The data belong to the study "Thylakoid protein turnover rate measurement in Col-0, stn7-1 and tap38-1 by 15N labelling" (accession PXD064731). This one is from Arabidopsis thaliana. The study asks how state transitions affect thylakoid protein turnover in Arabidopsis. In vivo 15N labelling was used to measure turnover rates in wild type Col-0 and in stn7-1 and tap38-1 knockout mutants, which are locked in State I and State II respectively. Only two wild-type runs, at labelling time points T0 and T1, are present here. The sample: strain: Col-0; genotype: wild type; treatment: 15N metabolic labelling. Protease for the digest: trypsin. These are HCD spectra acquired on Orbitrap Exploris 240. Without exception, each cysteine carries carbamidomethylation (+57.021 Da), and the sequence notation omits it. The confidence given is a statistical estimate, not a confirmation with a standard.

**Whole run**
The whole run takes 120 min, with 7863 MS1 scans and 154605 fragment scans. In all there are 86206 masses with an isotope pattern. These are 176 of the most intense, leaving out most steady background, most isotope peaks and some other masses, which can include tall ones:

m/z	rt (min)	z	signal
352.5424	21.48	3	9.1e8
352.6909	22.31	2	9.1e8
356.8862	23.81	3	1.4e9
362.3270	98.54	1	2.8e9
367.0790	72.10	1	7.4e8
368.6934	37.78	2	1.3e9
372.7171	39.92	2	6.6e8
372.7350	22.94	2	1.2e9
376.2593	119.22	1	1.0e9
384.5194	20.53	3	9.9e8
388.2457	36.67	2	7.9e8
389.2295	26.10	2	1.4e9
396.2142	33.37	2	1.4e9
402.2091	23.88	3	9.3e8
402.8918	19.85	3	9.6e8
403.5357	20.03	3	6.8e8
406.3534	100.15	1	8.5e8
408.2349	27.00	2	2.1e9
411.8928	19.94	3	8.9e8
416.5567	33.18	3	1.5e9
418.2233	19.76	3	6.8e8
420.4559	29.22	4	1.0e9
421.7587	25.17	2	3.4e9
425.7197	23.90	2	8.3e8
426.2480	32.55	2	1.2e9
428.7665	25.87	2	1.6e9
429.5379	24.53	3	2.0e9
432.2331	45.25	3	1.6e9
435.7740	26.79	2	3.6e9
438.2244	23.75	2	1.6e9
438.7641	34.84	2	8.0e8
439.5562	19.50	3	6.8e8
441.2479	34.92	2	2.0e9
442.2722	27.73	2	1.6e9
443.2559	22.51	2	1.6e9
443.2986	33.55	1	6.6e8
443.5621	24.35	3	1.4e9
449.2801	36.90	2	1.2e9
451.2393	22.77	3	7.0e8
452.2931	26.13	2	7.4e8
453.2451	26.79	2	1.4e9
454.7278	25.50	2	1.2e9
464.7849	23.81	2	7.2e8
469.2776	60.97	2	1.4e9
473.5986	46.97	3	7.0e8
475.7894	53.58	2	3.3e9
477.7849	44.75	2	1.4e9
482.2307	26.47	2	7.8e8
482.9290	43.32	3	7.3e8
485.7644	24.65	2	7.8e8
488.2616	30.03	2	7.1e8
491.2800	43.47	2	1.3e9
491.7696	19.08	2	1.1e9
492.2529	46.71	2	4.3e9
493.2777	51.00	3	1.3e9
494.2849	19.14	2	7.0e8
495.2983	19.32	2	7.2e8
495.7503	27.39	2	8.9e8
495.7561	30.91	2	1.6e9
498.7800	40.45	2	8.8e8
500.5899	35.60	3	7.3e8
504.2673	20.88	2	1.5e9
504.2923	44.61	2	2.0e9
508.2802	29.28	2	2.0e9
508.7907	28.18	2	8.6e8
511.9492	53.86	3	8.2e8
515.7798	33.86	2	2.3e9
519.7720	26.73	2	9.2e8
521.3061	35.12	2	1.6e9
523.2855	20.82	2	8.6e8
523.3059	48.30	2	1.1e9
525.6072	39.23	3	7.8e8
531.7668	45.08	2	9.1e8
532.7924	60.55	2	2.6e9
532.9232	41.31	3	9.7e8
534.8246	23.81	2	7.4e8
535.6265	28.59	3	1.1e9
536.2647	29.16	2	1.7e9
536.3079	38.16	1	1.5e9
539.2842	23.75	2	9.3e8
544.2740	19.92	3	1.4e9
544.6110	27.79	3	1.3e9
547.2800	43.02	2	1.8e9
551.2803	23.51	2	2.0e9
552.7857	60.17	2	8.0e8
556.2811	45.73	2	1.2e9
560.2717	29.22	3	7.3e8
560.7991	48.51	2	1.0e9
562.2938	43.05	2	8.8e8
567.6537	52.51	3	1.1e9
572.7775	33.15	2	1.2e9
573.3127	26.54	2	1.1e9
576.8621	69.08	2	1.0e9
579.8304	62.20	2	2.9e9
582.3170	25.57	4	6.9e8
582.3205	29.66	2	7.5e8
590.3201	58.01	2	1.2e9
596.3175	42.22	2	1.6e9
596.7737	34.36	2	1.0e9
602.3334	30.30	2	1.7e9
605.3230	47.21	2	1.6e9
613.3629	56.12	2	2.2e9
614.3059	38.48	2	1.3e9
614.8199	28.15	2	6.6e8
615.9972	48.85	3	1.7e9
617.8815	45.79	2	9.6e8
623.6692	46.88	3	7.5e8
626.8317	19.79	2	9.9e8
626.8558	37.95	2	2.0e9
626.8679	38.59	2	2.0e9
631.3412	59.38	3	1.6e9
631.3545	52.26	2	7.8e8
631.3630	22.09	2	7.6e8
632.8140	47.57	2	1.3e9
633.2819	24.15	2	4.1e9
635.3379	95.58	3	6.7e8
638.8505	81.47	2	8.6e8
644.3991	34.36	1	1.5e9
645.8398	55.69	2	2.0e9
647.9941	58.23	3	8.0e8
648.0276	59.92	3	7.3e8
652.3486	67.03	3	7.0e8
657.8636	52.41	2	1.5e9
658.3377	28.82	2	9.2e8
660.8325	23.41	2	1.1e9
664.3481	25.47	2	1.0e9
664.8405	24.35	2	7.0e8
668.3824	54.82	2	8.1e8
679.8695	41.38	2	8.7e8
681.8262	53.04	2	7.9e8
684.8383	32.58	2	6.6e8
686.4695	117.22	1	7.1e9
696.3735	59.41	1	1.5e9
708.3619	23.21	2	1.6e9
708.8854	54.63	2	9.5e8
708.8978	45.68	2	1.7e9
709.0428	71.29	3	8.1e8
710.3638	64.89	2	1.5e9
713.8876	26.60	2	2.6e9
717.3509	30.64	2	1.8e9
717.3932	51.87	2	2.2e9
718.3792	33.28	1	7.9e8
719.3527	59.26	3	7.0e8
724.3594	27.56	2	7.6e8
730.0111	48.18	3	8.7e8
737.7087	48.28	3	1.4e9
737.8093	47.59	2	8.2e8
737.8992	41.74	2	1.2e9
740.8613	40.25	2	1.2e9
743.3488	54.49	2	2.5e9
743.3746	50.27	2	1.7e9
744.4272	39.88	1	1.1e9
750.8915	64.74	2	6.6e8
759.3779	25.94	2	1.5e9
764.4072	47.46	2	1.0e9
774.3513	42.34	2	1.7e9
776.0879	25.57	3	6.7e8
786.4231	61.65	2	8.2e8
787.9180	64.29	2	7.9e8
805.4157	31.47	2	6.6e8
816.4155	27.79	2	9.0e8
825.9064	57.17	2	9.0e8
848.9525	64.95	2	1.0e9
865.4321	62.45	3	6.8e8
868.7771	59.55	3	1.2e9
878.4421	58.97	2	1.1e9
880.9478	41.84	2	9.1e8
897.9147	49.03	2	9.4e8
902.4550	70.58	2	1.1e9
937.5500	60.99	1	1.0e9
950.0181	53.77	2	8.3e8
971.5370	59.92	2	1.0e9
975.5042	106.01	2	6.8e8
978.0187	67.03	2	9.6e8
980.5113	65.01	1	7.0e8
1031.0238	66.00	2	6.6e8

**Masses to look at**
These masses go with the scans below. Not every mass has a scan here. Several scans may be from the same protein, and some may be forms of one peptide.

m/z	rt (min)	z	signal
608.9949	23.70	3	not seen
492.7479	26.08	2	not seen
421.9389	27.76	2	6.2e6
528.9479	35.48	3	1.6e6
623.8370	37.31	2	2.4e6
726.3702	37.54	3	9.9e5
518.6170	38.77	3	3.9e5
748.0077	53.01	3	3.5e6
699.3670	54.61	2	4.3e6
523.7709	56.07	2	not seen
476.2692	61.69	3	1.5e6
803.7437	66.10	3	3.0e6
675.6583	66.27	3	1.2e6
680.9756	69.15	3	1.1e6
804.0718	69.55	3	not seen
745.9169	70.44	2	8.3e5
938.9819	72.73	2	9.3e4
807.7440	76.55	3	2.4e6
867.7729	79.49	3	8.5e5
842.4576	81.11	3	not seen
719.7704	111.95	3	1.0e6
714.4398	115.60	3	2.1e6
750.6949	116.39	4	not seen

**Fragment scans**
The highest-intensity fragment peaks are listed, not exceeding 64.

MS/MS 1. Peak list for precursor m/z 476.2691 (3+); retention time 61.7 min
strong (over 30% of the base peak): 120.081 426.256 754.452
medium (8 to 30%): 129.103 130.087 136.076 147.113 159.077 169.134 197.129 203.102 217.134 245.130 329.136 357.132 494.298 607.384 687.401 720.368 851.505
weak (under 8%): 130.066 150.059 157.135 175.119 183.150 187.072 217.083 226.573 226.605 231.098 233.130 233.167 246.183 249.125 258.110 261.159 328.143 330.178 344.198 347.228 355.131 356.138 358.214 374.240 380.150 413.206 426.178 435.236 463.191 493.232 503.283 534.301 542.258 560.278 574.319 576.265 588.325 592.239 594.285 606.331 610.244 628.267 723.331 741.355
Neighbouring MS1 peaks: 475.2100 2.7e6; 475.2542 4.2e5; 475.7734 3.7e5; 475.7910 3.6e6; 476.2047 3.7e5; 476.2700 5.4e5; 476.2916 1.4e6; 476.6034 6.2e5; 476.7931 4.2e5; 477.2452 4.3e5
Peaks accounted for: y(1)-H2O (129.103); y(1)-NH3 (130.087); y(1) (147.113); a(2) (159.077); b(2) (187.072); b(3) (258.110); y(2) (261.159); y(3) (374.240); y(4) (503.283); y(5) (574.319); y(6) (687.401)
Leading candidate: DAALQGALLAELNK
Est. probability: 90%
Probably co-isolated: VPFLFTVK [z=2] - b(2) (197.129); y(2) (246.183); b(3) (344.198); y(3) (347.228); y(4) (494.298); y(5) (607.384); y(6) (754.452); y(7) (851.505)

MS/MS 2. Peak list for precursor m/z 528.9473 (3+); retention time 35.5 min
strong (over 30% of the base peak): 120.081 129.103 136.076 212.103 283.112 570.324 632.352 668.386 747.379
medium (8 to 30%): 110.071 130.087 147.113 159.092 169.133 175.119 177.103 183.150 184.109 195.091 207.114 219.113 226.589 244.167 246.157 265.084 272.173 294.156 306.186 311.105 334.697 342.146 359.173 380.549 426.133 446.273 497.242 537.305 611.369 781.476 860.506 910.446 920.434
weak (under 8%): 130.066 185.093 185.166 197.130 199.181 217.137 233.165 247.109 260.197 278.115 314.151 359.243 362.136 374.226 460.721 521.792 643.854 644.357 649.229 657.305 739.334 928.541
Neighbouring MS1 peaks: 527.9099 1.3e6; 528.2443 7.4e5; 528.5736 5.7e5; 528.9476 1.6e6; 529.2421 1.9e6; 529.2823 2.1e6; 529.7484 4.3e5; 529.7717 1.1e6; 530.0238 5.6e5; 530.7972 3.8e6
Peaks accounted for: F immonium (120.081); y(1) (175.119); a(2) (184.109); b(2) (212.103); y(2) (272.173); y(5)^2 (306.186); y(6)^2 (334.697); internal-FPN (359.173); y(9)^2 (521.792); y(10)^2 (570.324); y(5) (611.369); y(11)^2 (643.854); y(11)^2 iso1 (644.357); b(6) (657.305); y(6) (668.386); y(7) (781.476); y(8) (928.541)
Leading candidate: NPSFPNFIGPNKPR
Est. probability: 99%
Probably co-isolated: M[+15.9949]YDWSLAR [z=2] - y(2) (246.157); b(2) (311.105); y(3) (359.243); b(3) (426.133); y(4) (446.273); y(5) (632.352); y(6) (747.379); y(7) (910.446)

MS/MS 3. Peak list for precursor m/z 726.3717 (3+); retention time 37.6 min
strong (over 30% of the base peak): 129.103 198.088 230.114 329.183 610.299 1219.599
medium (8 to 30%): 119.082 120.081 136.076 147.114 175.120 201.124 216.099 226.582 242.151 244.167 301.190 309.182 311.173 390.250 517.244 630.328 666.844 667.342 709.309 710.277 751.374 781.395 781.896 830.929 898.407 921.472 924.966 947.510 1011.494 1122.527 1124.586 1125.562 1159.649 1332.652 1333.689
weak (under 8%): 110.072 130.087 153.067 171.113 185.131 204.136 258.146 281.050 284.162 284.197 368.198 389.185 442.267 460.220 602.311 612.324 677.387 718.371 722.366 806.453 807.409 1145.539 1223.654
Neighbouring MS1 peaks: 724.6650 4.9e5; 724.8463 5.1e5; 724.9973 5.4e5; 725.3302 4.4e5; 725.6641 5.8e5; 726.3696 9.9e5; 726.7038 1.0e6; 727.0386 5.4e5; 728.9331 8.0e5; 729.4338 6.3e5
Peaks accounted for: internal-LG (171.113); y(1) (175.120); internal-AL (185.131); b(3)-H2O (198.088); internal-VT (201.124); b(3) (216.099); internal-TQ (230.114); internal-QL (242.151); a(4) (301.190); b(4)-H2O (311.173); b(4) (329.183); b(5)-H2O (368.198); internal-GMVT (389.185); y(3) (390.250); internal-VTQL (442.267); b(6) (517.244); y(11)^2 (610.299); y(12)^2 (666.844); y(12)^2 iso1 (667.342); y(6) (677.387); y(13)-NH3^2 (722.366); y(14)^2 (781.395); y(14)^2 iso1 (781.896); y(15)^2 (830.929); y(8) (921.472); y(17)^2 (924.966); y(10) (1122.527); b(12)-H2O (1124.586); b(12)-NH3 (1125.562); y(11) (1219.599)
Leading candidate: GSALGMVTQLPSNDETSVSKR
Est. probability: 99%

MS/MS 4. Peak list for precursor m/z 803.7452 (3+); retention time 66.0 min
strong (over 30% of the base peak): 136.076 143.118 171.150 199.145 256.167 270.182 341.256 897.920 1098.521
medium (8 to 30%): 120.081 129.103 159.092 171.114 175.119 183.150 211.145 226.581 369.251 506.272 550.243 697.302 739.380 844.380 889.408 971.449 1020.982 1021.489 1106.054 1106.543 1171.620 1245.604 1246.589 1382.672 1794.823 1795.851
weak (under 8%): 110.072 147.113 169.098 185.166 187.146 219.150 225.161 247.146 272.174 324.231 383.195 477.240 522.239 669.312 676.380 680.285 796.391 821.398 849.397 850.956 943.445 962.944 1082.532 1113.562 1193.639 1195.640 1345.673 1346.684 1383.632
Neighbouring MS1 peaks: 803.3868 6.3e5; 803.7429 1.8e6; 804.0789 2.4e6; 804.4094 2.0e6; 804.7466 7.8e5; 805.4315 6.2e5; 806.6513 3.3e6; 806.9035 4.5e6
Peaks accounted for: H immonium (110.072); F immonium (120.081); Y immonium (136.076); internal-GI-CO (143.118); internal-GI (171.114); a(2) (171.150); y(1) (175.119); b(2) (199.145); internal-VF-CO (219.150); internal-VF (247.146); b(3) (256.167); internal-VGI (270.182); a(4) (341.256); b(4) (369.251); y(4) (477.240); internal-PGGSNH (550.243); y(6) (739.380); y(15)^2 (849.397); y(16)-NH3^2 (889.408); y(16)^2 (897.920); y(17)-NH3^2 (962.944); y(17)^2 (971.449); y(18)^2 (1020.982); y(18)^2 iso1 (1021.489); y(9) (1098.521); y(20)^2 (1106.054); y(10) (1245.604); y(11) (1382.672); y(16) (1794.823)
Leading candidate: VVGIVFPGGSNHFPFDYVNSTR
Est. probability: 99%

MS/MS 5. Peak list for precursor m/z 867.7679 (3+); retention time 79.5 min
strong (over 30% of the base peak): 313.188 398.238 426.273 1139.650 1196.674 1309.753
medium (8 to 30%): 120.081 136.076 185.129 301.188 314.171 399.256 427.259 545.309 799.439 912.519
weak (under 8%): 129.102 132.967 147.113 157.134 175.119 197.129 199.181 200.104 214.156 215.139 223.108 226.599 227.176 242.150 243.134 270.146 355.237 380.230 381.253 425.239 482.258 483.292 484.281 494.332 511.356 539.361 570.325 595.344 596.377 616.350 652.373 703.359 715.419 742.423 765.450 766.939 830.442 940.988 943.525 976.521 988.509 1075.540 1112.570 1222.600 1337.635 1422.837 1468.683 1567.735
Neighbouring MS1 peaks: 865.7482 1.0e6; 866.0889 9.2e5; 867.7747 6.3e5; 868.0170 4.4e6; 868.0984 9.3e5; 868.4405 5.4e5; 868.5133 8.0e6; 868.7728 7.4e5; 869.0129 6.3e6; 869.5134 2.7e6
Peaks accounted for: F immonium (120.081); Y immonium (136.076); y(1) (175.119); a(2) (223.108); y(7)-NH3 (799.439); y(17)^2 (940.988); y(9) (988.509); y(10) (1075.540); y(11) (1222.600); y(12) (1337.635); y(13) (1468.683); y(14) (1567.735)
Leading candidate: YSQTQILTVVMDFSGDIDEGVKR
Est. probability: 90%

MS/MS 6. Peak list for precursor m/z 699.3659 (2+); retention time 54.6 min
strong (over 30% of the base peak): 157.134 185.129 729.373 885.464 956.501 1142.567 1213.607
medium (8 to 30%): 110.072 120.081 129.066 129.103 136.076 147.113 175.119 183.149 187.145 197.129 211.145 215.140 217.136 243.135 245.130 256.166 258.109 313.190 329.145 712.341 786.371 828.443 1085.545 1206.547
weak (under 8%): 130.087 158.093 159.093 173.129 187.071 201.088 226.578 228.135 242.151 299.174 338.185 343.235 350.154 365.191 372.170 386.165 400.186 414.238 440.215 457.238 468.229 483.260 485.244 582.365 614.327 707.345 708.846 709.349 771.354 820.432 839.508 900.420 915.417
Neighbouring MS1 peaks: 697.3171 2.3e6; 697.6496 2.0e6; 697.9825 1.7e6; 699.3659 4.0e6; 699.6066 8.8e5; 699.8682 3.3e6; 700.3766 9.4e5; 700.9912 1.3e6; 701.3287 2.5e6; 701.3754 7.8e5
Peaks accounted for: F immonium (120.081); internal-AG (129.066); Y immonium (136.076); a(2) (157.134); y(1)-NH3 (158.093); y(1) (175.119); b(2) (185.129); internal-GE (187.071); internal-VP (197.129); internal-EA (201.088); internal-PF-CO (217.136); internal-AGV (228.135); internal-IAG (242.151); internal-PF (245.130); b(3) (256.166); internal-AGE (258.109); b(4) (313.190); internal-AGEA (329.145); y(2) (338.185); y(3)-NH3 (468.229); y(5)-NH3 (712.341); y(5) (729.373); y(6) (828.443); y(7) (885.464); y(8) (956.501); y(9) (1085.545); y(10) (1142.567); y(11) (1213.607)
Leading candidate: AIAGEAGVPFFYR
Est. probability: 99%

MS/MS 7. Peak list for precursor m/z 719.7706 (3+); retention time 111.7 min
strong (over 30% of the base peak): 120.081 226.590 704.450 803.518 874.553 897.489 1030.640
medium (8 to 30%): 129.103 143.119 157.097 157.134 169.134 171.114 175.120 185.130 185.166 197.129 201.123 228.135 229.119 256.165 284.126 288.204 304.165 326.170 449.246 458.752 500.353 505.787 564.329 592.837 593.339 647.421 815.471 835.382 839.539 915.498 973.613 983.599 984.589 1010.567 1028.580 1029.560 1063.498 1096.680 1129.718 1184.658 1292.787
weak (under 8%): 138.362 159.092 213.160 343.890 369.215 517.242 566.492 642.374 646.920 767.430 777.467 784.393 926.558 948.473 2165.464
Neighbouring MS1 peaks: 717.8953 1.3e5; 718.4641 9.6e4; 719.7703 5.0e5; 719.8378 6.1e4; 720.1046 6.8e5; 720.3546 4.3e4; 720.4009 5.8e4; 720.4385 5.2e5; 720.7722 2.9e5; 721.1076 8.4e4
Peaks accounted for: F immonium (120.081); internal-VG-CO (129.103); internal-VA-CO (143.119); internal-VG (157.097); a(2) (157.134); internal-VA (171.114); y(1) (175.120); b(2) (185.130); internal-LV-CO (185.166); internal-LV (213.160); internal-GVA (228.135); b(3) (256.165); y(2) (288.204); internal-VGF (304.165); y(4) (500.353); y(5) (647.421); y(6) (704.450); y(7) (803.518); y(8) (874.553); b(9)-H2O (897.489); b(9) (915.498); y(9) (973.613); b(10)-H2O (1010.567); b(10) (1028.580); y(10) (1030.640); y(11) (1129.718); b(12) (1184.658)
Leading candidate: IAAIM[+15.9949]NALTLVGVAVGFVLLR
Est. probability: 99%

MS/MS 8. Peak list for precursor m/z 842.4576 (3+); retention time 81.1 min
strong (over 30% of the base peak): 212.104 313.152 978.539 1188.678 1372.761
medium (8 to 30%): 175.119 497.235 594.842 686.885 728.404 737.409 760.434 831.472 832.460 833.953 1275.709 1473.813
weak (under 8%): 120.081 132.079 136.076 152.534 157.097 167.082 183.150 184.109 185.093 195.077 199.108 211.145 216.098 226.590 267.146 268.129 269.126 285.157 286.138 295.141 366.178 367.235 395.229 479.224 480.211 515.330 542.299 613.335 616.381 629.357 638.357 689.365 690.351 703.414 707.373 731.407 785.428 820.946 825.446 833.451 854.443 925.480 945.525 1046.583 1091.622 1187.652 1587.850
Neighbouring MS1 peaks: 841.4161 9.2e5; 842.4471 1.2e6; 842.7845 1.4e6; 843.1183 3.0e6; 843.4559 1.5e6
Peaks accounted for: Y immonium (136.076); y(1) (175.119); y(6) (731.407); y(7) (832.460); b(9) (945.525); y(9) (1046.583); b(11) (1187.652)
Leading candidate: [-17.0265]-QLHTLANALLEYETLTAEDIKR
Est. probability: 90%

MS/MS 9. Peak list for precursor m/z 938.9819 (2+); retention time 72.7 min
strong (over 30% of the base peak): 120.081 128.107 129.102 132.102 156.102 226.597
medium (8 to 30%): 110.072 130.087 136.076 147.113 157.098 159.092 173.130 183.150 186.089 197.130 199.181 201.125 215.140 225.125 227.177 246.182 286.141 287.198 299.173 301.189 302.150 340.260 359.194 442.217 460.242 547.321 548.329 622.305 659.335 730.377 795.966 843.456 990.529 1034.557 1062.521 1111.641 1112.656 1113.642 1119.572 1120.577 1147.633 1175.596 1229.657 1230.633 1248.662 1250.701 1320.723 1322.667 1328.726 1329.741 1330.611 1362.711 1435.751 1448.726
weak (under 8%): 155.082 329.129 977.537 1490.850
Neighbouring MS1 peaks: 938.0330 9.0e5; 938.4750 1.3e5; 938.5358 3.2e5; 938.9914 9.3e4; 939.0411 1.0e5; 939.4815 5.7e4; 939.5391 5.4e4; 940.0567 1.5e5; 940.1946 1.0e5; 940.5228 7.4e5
Peaks accounted for: F immonium (120.081); b(3) (329.129); b(4) (442.217); y(10) (1062.521); y(11) (1175.596); y(12) (1322.667); y(13) (1435.751)
Leading candidate: APCIIFIDEIDAVGSTR
Est. probability: 90%

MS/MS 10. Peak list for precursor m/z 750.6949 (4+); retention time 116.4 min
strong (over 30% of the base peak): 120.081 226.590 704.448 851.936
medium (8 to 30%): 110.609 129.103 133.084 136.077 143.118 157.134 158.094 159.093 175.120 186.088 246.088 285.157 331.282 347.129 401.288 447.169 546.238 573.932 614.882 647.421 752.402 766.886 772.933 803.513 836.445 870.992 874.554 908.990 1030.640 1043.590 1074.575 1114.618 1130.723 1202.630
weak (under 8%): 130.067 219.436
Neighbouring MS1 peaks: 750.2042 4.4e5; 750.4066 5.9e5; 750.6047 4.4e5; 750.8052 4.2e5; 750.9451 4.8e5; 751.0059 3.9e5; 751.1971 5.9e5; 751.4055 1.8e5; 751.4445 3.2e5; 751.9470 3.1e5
Against scan 7, this peptide measures about 842.46 Da heavier. Recurring here: that scan's y(1), y(5), y(6), y(7), y(8) and y(10).
Peaks accounted for: F immonium (120.081); a(2) (158.094); y(1) (175.120); b(2) (186.088); b(3) (285.157); y(3) (401.288); y(5) (647.421); y(6) (704.448); y(7) (803.513); y(8) (874.554); y(10) (1030.640); b(10) (1043.590)
Leading candidate: NAVGEIFKIAAIMNALTLVGVAVGFVLLR
Est. probability: 90%

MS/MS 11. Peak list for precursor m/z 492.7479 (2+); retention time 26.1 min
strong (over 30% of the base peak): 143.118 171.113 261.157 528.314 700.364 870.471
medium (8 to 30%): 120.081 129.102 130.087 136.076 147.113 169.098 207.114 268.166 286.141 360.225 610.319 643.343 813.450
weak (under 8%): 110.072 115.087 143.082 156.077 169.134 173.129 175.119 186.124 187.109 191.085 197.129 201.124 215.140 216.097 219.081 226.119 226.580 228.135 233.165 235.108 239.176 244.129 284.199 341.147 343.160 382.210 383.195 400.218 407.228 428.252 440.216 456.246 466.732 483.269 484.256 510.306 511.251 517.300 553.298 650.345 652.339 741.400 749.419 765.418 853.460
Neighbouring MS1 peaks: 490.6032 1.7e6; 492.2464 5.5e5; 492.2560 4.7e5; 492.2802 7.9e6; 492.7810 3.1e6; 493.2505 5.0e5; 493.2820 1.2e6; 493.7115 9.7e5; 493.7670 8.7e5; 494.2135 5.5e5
Peaks accounted for: no ion series assigned
Leading candidate: unassigned

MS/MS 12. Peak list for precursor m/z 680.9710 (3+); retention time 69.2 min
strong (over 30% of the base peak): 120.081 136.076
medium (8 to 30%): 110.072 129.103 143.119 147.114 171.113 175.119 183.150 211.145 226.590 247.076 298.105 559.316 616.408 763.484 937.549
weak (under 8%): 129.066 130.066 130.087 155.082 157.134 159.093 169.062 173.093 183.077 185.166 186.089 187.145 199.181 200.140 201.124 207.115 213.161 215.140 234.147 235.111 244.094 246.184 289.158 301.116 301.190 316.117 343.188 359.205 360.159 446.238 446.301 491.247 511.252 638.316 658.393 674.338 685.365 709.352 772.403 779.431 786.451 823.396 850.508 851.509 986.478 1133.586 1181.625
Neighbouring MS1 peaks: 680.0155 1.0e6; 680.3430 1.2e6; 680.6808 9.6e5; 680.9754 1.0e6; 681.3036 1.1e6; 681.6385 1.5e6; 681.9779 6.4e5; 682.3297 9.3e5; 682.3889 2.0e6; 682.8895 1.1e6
Peaks accounted for: F immonium (120.081); y(1)-H2O (129.103); y(1)-NH3 (130.087); Y immonium (136.076); y(1) (147.114); y(3)-H2O^2 (173.093); y(2) (234.147); b(2) (247.076); b(3) (360.159); y(4) (491.247); y(5) (638.316); y(6) (709.352); y(7) (823.396)
Leading candidate: MDLVGNYDFYNAFQESK
Est. probability: 99%

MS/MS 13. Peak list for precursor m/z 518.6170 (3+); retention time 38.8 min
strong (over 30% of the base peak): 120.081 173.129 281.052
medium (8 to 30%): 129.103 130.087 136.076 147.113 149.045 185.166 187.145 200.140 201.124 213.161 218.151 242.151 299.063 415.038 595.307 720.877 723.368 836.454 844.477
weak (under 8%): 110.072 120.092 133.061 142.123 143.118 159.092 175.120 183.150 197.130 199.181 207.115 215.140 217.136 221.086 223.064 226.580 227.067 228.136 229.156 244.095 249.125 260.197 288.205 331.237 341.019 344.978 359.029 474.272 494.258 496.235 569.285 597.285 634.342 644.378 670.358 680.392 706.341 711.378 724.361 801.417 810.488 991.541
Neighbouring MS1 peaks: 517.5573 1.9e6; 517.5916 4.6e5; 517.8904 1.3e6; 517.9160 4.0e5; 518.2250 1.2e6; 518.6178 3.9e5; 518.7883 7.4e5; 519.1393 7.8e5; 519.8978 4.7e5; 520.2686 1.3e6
Peaks accounted for: H immonium (110.072); F immonium (120.081); y(1)-H2O (129.103); y(1)-NH3 (130.087); y(1) (147.113); a(2) (187.145); b(2)-H2O (197.130); b(2) (215.140); y(2) (260.197); y(3) (331.237); y(6) (634.342); y(13)^2 (670.358); y(14)^2 (720.877); y(8) (844.477); y(9) (991.541)
Leading candidate: ITGGPHFPLTSDALK
Est. probability: 99%

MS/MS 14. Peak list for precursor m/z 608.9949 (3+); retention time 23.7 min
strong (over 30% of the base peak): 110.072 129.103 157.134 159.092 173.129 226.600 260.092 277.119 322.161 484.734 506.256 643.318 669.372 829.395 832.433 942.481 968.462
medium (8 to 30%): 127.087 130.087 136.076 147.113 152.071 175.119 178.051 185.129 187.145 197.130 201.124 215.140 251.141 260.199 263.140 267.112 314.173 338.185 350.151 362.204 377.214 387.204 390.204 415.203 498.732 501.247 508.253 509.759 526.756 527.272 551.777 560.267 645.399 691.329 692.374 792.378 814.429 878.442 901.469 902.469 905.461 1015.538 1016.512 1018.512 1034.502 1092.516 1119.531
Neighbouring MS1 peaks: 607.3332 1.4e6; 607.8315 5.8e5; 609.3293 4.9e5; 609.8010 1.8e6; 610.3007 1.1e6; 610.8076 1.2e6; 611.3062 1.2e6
Peaks accounted for: H immonium (110.072); y(1)-H2O (129.103); y(1)-NH3 (130.087); Y immonium (136.076); y(1) (147.113); a(2) (187.145); b(2)-H2O (197.130); b(2) (215.140); y(3) (362.204); b(9)^2 (498.732); y(6) (645.399)
Leading candidate: LTAYHESGHAIVALNTK
Est. probability: 90%

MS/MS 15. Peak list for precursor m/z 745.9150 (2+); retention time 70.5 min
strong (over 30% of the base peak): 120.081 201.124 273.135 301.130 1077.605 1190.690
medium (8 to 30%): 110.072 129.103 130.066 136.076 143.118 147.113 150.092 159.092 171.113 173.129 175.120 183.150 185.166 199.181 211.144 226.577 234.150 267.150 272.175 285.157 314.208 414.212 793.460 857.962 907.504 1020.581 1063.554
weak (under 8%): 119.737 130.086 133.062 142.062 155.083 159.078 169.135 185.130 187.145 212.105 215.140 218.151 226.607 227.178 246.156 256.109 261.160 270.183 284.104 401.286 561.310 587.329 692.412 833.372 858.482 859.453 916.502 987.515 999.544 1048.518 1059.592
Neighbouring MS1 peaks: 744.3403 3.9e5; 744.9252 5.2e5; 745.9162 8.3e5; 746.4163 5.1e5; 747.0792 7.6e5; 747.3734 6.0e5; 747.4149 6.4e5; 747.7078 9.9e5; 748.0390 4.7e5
Peaks accounted for: F immonium (120.081); internal-IG-CO (143.118); internal-TG (159.078); W immonium (159.092); internal-IG (171.113); y(1) (175.120); internal-LL-CO (199.181); internal-LL (227.178); internal-FL (261.160); a(2) (273.135); b(2)-NH3 (284.104); internal-GLN (285.157); b(2) (301.130); y(3) (401.286); b(3) (414.212); y(11)-NH3^2 (587.329); y(6) (692.412); y(7) (793.460); y(8) (907.504); y(9) (1020.581); y(10)-H2O (1059.592); y(10) (1077.605); y(11) (1190.690)
Leading candidate: NWIGLNTGSFLLR
Est. probability: 99%

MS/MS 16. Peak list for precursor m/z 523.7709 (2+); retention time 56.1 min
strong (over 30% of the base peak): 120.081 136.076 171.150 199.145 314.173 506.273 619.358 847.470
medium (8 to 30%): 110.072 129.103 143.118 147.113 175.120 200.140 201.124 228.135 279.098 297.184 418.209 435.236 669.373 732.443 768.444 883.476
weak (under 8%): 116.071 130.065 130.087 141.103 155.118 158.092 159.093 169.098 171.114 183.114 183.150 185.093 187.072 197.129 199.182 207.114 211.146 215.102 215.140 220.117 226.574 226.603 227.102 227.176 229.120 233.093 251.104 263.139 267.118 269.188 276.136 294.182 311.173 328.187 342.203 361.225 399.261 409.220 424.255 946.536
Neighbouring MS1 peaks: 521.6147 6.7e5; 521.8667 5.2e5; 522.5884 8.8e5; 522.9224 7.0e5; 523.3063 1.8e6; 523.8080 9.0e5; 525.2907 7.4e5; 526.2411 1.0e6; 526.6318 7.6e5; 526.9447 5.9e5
Peaks accounted for: F immonium (120.081); Y immonium (136.076); y(1)-NH3 (158.092); y(1) (175.120); a(2) (251.104); b(2) (279.098); y(3) (409.220); y(5) (669.373); y(6) (768.444); y(7) (883.476)
Leading candidate: YDVFLSFR
Est. probability: 50%
Lower-ranked matches: YDVFISFR (50%)
Probably co-isolated: VVDLLAPYR [z=2] - b(2) (199.145); b(3) (314.173); y(3) (435.236); y(4) (506.273); y(5) (619.358); y(6) (732.443); y(7) (847.470); y(8) (946.536)

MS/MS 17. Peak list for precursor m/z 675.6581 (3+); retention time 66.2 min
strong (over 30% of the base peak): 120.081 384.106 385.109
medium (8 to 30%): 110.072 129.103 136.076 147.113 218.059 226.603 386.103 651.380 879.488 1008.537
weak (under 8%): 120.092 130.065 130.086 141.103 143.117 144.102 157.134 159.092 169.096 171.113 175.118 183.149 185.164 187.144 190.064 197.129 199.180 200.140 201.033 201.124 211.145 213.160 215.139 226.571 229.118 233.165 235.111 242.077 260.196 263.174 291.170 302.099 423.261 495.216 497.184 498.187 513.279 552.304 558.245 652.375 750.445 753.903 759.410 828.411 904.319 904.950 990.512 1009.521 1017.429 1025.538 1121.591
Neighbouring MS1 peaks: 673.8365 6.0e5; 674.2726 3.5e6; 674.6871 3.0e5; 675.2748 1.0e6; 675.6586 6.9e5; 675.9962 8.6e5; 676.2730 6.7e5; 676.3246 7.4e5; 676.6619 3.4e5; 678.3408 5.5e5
Peaks accounted for: y(1)-H2O (129.103); y(1)-NH3 (130.086); Y immonium (136.076); y(1) (147.113); a(2) (190.064); b(2) (218.059); y(2) (260.196); internal-DDA (302.099); y(3) (423.261); y(4) (552.304); y(5) (651.380); y(6) (750.445); y(12)^2 (753.903); y(7) (879.488); y(8)-H2O (990.512); y(8) (1008.537); b(9) (1017.429); y(9) (1121.591)
Leading candidate: GCDDAKQELEEVVEYLK
Est. probability: 99%

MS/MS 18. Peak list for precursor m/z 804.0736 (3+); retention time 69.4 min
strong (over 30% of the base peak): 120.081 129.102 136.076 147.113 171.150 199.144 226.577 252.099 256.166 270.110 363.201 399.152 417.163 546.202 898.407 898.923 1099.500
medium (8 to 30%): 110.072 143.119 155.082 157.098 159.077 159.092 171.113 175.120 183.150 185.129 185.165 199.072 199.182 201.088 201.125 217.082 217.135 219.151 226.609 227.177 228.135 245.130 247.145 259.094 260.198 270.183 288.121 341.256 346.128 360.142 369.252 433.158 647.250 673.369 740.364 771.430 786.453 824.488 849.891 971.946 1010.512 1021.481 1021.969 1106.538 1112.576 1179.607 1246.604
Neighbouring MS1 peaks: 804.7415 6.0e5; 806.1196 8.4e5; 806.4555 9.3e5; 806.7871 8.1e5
Relative to scan 4, this peptide measures about 0.99 Da heavier. Shared peaks include scan 4's b(2), b(3), b(4) and y(1). Shifted by that mass, divided by the ion's charge: that scan's y(6) to 740.364, y(9) to 1099.500, y(10) to 1246.604, y(15)^2 to 849.891, y(16)^2 to 898.407.
Peaks accounted for: H immonium (110.072); F immonium (120.081); Y immonium (136.076); a(2) (171.150); y(1) (175.120); b(2) (199.144); b(3) (256.166); internal-VGI (270.183); a(4) (341.256); y(3) (363.201); b(4) (369.252); y(6) (740.364); y(15)^2 (849.891); y(16)^2 (898.407); y(17)^2 (971.946); b(11)-NH3 (1010.512); y(18)^2 (1021.481); y(9) (1099.500); y(20)^2 (1106.538); y(10) (1246.604)
Leading candidate: VVGIVFPGGSNHFPFDYVN[+0.9840]STR
Est. probability: 85%
Lower-ranked matches: another sequence or form (15%)

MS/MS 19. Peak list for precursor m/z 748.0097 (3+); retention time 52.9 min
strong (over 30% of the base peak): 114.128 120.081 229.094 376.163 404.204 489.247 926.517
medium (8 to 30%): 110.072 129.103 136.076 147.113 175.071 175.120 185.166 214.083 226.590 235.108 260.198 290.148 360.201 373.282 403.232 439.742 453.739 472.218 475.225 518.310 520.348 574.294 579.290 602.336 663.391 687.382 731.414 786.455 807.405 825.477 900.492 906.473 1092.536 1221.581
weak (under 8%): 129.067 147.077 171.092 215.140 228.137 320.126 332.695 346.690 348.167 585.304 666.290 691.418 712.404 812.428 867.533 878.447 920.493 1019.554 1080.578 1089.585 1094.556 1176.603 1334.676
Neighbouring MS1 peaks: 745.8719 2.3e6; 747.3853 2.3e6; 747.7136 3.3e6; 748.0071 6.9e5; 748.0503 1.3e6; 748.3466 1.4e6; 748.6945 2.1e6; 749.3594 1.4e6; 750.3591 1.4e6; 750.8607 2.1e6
Peaks accounted for: no ion series assigned
Leading candidate: unassigned

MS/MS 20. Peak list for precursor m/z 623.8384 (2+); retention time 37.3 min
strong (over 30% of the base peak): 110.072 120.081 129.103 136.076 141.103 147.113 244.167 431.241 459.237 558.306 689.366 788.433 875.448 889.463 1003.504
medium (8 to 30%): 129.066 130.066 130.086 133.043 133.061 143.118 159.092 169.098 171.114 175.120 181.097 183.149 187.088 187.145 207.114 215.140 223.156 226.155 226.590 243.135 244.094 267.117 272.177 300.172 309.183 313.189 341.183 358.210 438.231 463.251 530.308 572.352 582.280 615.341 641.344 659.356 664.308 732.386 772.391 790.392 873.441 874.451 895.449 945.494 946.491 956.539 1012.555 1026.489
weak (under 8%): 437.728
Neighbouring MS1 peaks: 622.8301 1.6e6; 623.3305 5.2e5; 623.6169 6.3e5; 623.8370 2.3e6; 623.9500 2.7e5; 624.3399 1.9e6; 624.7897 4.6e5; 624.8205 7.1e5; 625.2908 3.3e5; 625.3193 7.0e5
Peaks accounted for: H immonium (110.072); y(1)-H2O (129.103); y(1)-NH3 (130.086); y(1) (147.113); a(2) (181.097); y(2)-H2O (226.155); y(2) (244.167); y(3)-NH3 (341.183); y(3) (358.210); a(4) (431.241); b(4) (459.237); y(8)^2 (463.251); a(5) (530.308); b(5) (558.306); b(6)-H2O (641.344); b(6) (659.356); y(6) (689.366); b(7)-H2O (772.391); y(7) (788.433); b(7) (790.392); b(8) (889.463); b(9) (1003.504)
Leading candidate: [-17.0265]-QPLHVTMVNPK
Est. probability: 99%

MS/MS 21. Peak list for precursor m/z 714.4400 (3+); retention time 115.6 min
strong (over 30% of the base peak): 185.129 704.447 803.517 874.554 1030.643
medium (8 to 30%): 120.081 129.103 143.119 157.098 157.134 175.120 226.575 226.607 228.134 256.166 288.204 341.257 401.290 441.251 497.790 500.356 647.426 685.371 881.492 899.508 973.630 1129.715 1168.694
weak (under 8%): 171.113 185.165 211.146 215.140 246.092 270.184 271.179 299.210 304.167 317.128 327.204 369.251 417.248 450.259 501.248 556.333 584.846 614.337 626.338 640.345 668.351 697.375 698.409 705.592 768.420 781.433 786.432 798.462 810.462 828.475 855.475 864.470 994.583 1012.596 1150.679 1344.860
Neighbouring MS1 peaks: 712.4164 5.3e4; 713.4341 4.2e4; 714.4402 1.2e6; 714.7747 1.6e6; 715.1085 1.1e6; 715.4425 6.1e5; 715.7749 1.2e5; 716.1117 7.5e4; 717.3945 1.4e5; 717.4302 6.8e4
Against scan 7, this peptide measures about 15.99 Da lighter. The peaks in common include scan 7's y(4), y(5), y(6), y(7), y(8), y(9), y(10) and y(11). Moved by the same mass: that scan's b(9) to 899.508, b(10) to 1012.596.
Peaks accounted for: F immonium (120.081); internal-VG-CO (129.103); internal-VA-CO (143.119); internal-VG (157.098); a(2) (157.134); internal-VA (171.113); y(1) (175.120); b(2) (185.129); internal-LT (215.140); internal-GVA (228.134); internal-MN (246.092); b(3) (256.166); internal-LVG (270.184); y(2)-NH3 (271.179); y(2) (288.204); internal-VGF (304.167); internal-MNA (317.128); internal-VGVA (327.204); a(4) (341.257); b(4) (369.251); y(3) (401.290); internal-GFVL (417.248); y(4) (500.356); b(6) (614.337); y(5) (647.426); b(7)-NH3 (668.351); b(7) (685.371); y(6) (704.447); b(8)-NH3 (781.433); b(8) (798.462); y(7) (803.517); y(8) (874.554); b(9)-H2O (881.492); b(9) (899.508); y(9) (973.630); b(10)-H2O (994.583); b(10) (1012.596); y(10) (1030.643); y(11) (1129.715); b(12)-H2O (1150.679); b(12) (1168.694)
Leading candidate: IAAIMNALTLVGVAVGFVLLR
Est. probability: 99%

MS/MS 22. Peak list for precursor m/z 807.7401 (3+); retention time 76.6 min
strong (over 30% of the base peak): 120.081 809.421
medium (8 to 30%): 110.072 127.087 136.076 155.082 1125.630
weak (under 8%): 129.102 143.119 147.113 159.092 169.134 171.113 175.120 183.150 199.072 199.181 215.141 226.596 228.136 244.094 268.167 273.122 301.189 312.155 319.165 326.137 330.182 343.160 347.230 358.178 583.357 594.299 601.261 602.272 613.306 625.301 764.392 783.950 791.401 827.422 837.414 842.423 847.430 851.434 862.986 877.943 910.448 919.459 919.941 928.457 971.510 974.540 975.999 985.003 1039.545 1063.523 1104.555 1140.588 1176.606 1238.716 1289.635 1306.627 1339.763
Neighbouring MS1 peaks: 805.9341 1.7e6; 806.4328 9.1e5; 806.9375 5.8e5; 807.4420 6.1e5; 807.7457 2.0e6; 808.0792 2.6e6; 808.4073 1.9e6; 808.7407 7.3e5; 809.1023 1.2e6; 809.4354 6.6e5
Peaks accounted for: H immonium (110.072); F immonium (120.081); y(1)-H2O (129.102); a(2) (143.119); y(1) (147.113); W immonium (159.092); b(2) (171.113); b(3) (228.136); b(4) (343.160); y(14)-H2O^2 (791.401); b(8) (919.459); y(16)^2 (971.510)
Leading candidate: GLGDHRWPLVTHFVGCKPCGK
Est. probability: 25%
Lower-ranked matches: GLGDSSSSLKPSSSHTQVAFESIV via the M+1 peak (10%); another sequence or form (65%)

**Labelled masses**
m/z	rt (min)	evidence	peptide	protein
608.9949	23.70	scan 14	LTAYHESGHAIVALNTK	FTSH11
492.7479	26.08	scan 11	unknown	-
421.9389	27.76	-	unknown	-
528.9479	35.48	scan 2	NPSFPNFIGPNKPR	XXT2
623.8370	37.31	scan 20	[-17.0265]-QPLHVTMVNPK	FTSH11
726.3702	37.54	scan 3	GSALGMVTQLPSNDETSVSKR	FTSH11
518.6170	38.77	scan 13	ITGGPHFPLTSDALK	DUF2062 domain-containing protein (A0A654EF19)
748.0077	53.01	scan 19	unknown	-
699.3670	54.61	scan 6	AIAGEAGVPFFYR	FTSH11
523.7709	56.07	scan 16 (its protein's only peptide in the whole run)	YDVFLSFR (I or L uncertain)	TIR (rests on one peptide)
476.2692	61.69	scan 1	DAALQGALLAELNK	FTSH11
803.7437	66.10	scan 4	VVGIVFPGGSNHFPFDYVNSTR	hypothetical protein (A0A7G2E0W2)
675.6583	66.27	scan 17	GCDDAKQELEEVVEYLK	FTSH11
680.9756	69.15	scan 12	MDLVGNYDFYNAFQESK	hypothetical protein (A0A7G2E0W2)
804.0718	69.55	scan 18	VVGIVFPGGSNHFPFDYVN[+0.9840]STR	hypothetical protein (A0A7G2E0W2)
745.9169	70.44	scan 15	NWIGLNTGSFLLR	XXT2 (or a close relative)
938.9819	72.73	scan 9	APCIIFIDEIDAVGSTR	FTSH11
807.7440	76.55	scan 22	GLGDHRWPLVTHFVGCKPCGK (only a guess)	XXT2, if the peptide is right
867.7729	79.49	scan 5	YSQTQILTVVMDFSGDIDEGVKR	KCR1
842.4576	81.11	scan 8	[-17.0265]-QLHTLANALLEYETLTAEDIKR	FTSH11
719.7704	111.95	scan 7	IAAIM[+15.9949]NALTLVGVAVGFVLLR	At2g26500 (O48717)
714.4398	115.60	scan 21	IAAIMNALTLVGVAVGFVLLR	At2g26500 (O48717)
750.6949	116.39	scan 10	NAVGEIFKIAAIMNALTLVGVAVGFVLLR	At2g26500 (O48717)

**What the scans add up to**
- Scans 1, 3, 6, 8, 9, 14, 17 and 20: 8 peptides of ATP-dependent zinc metalloprotease FTSH 11, chloroplastic/mitochondrial (FTSH11, Q9FGM0). These scans cover residues 189-202, 280-290, 366-382, 414-426, 454-470, 616-632, 646-666 and 761-782 of its 806 residues.
- Scans 2 and 15: 2 peptides of Xyloglucan 6-xylosyltransferase 2 (XXT2, O22775). These scans cover residues 138-151 and 264-276 of its 461 residues. 1 of the peptides could also come from a close relative. Scan 22 may belong here too.
- Scans 4, 12 and 18: 2 peptides of hypothetical protein (AT9943_LOCUS3214, A0A7G2E0W2). These scans cover residues 209-225 and 474-495 of its 516 residues.
- Scans 7, 10 and 21: 2 peptides of At2g26500 (At2g26500, O48717). These scans cover residues 86-114 of its 125 residues.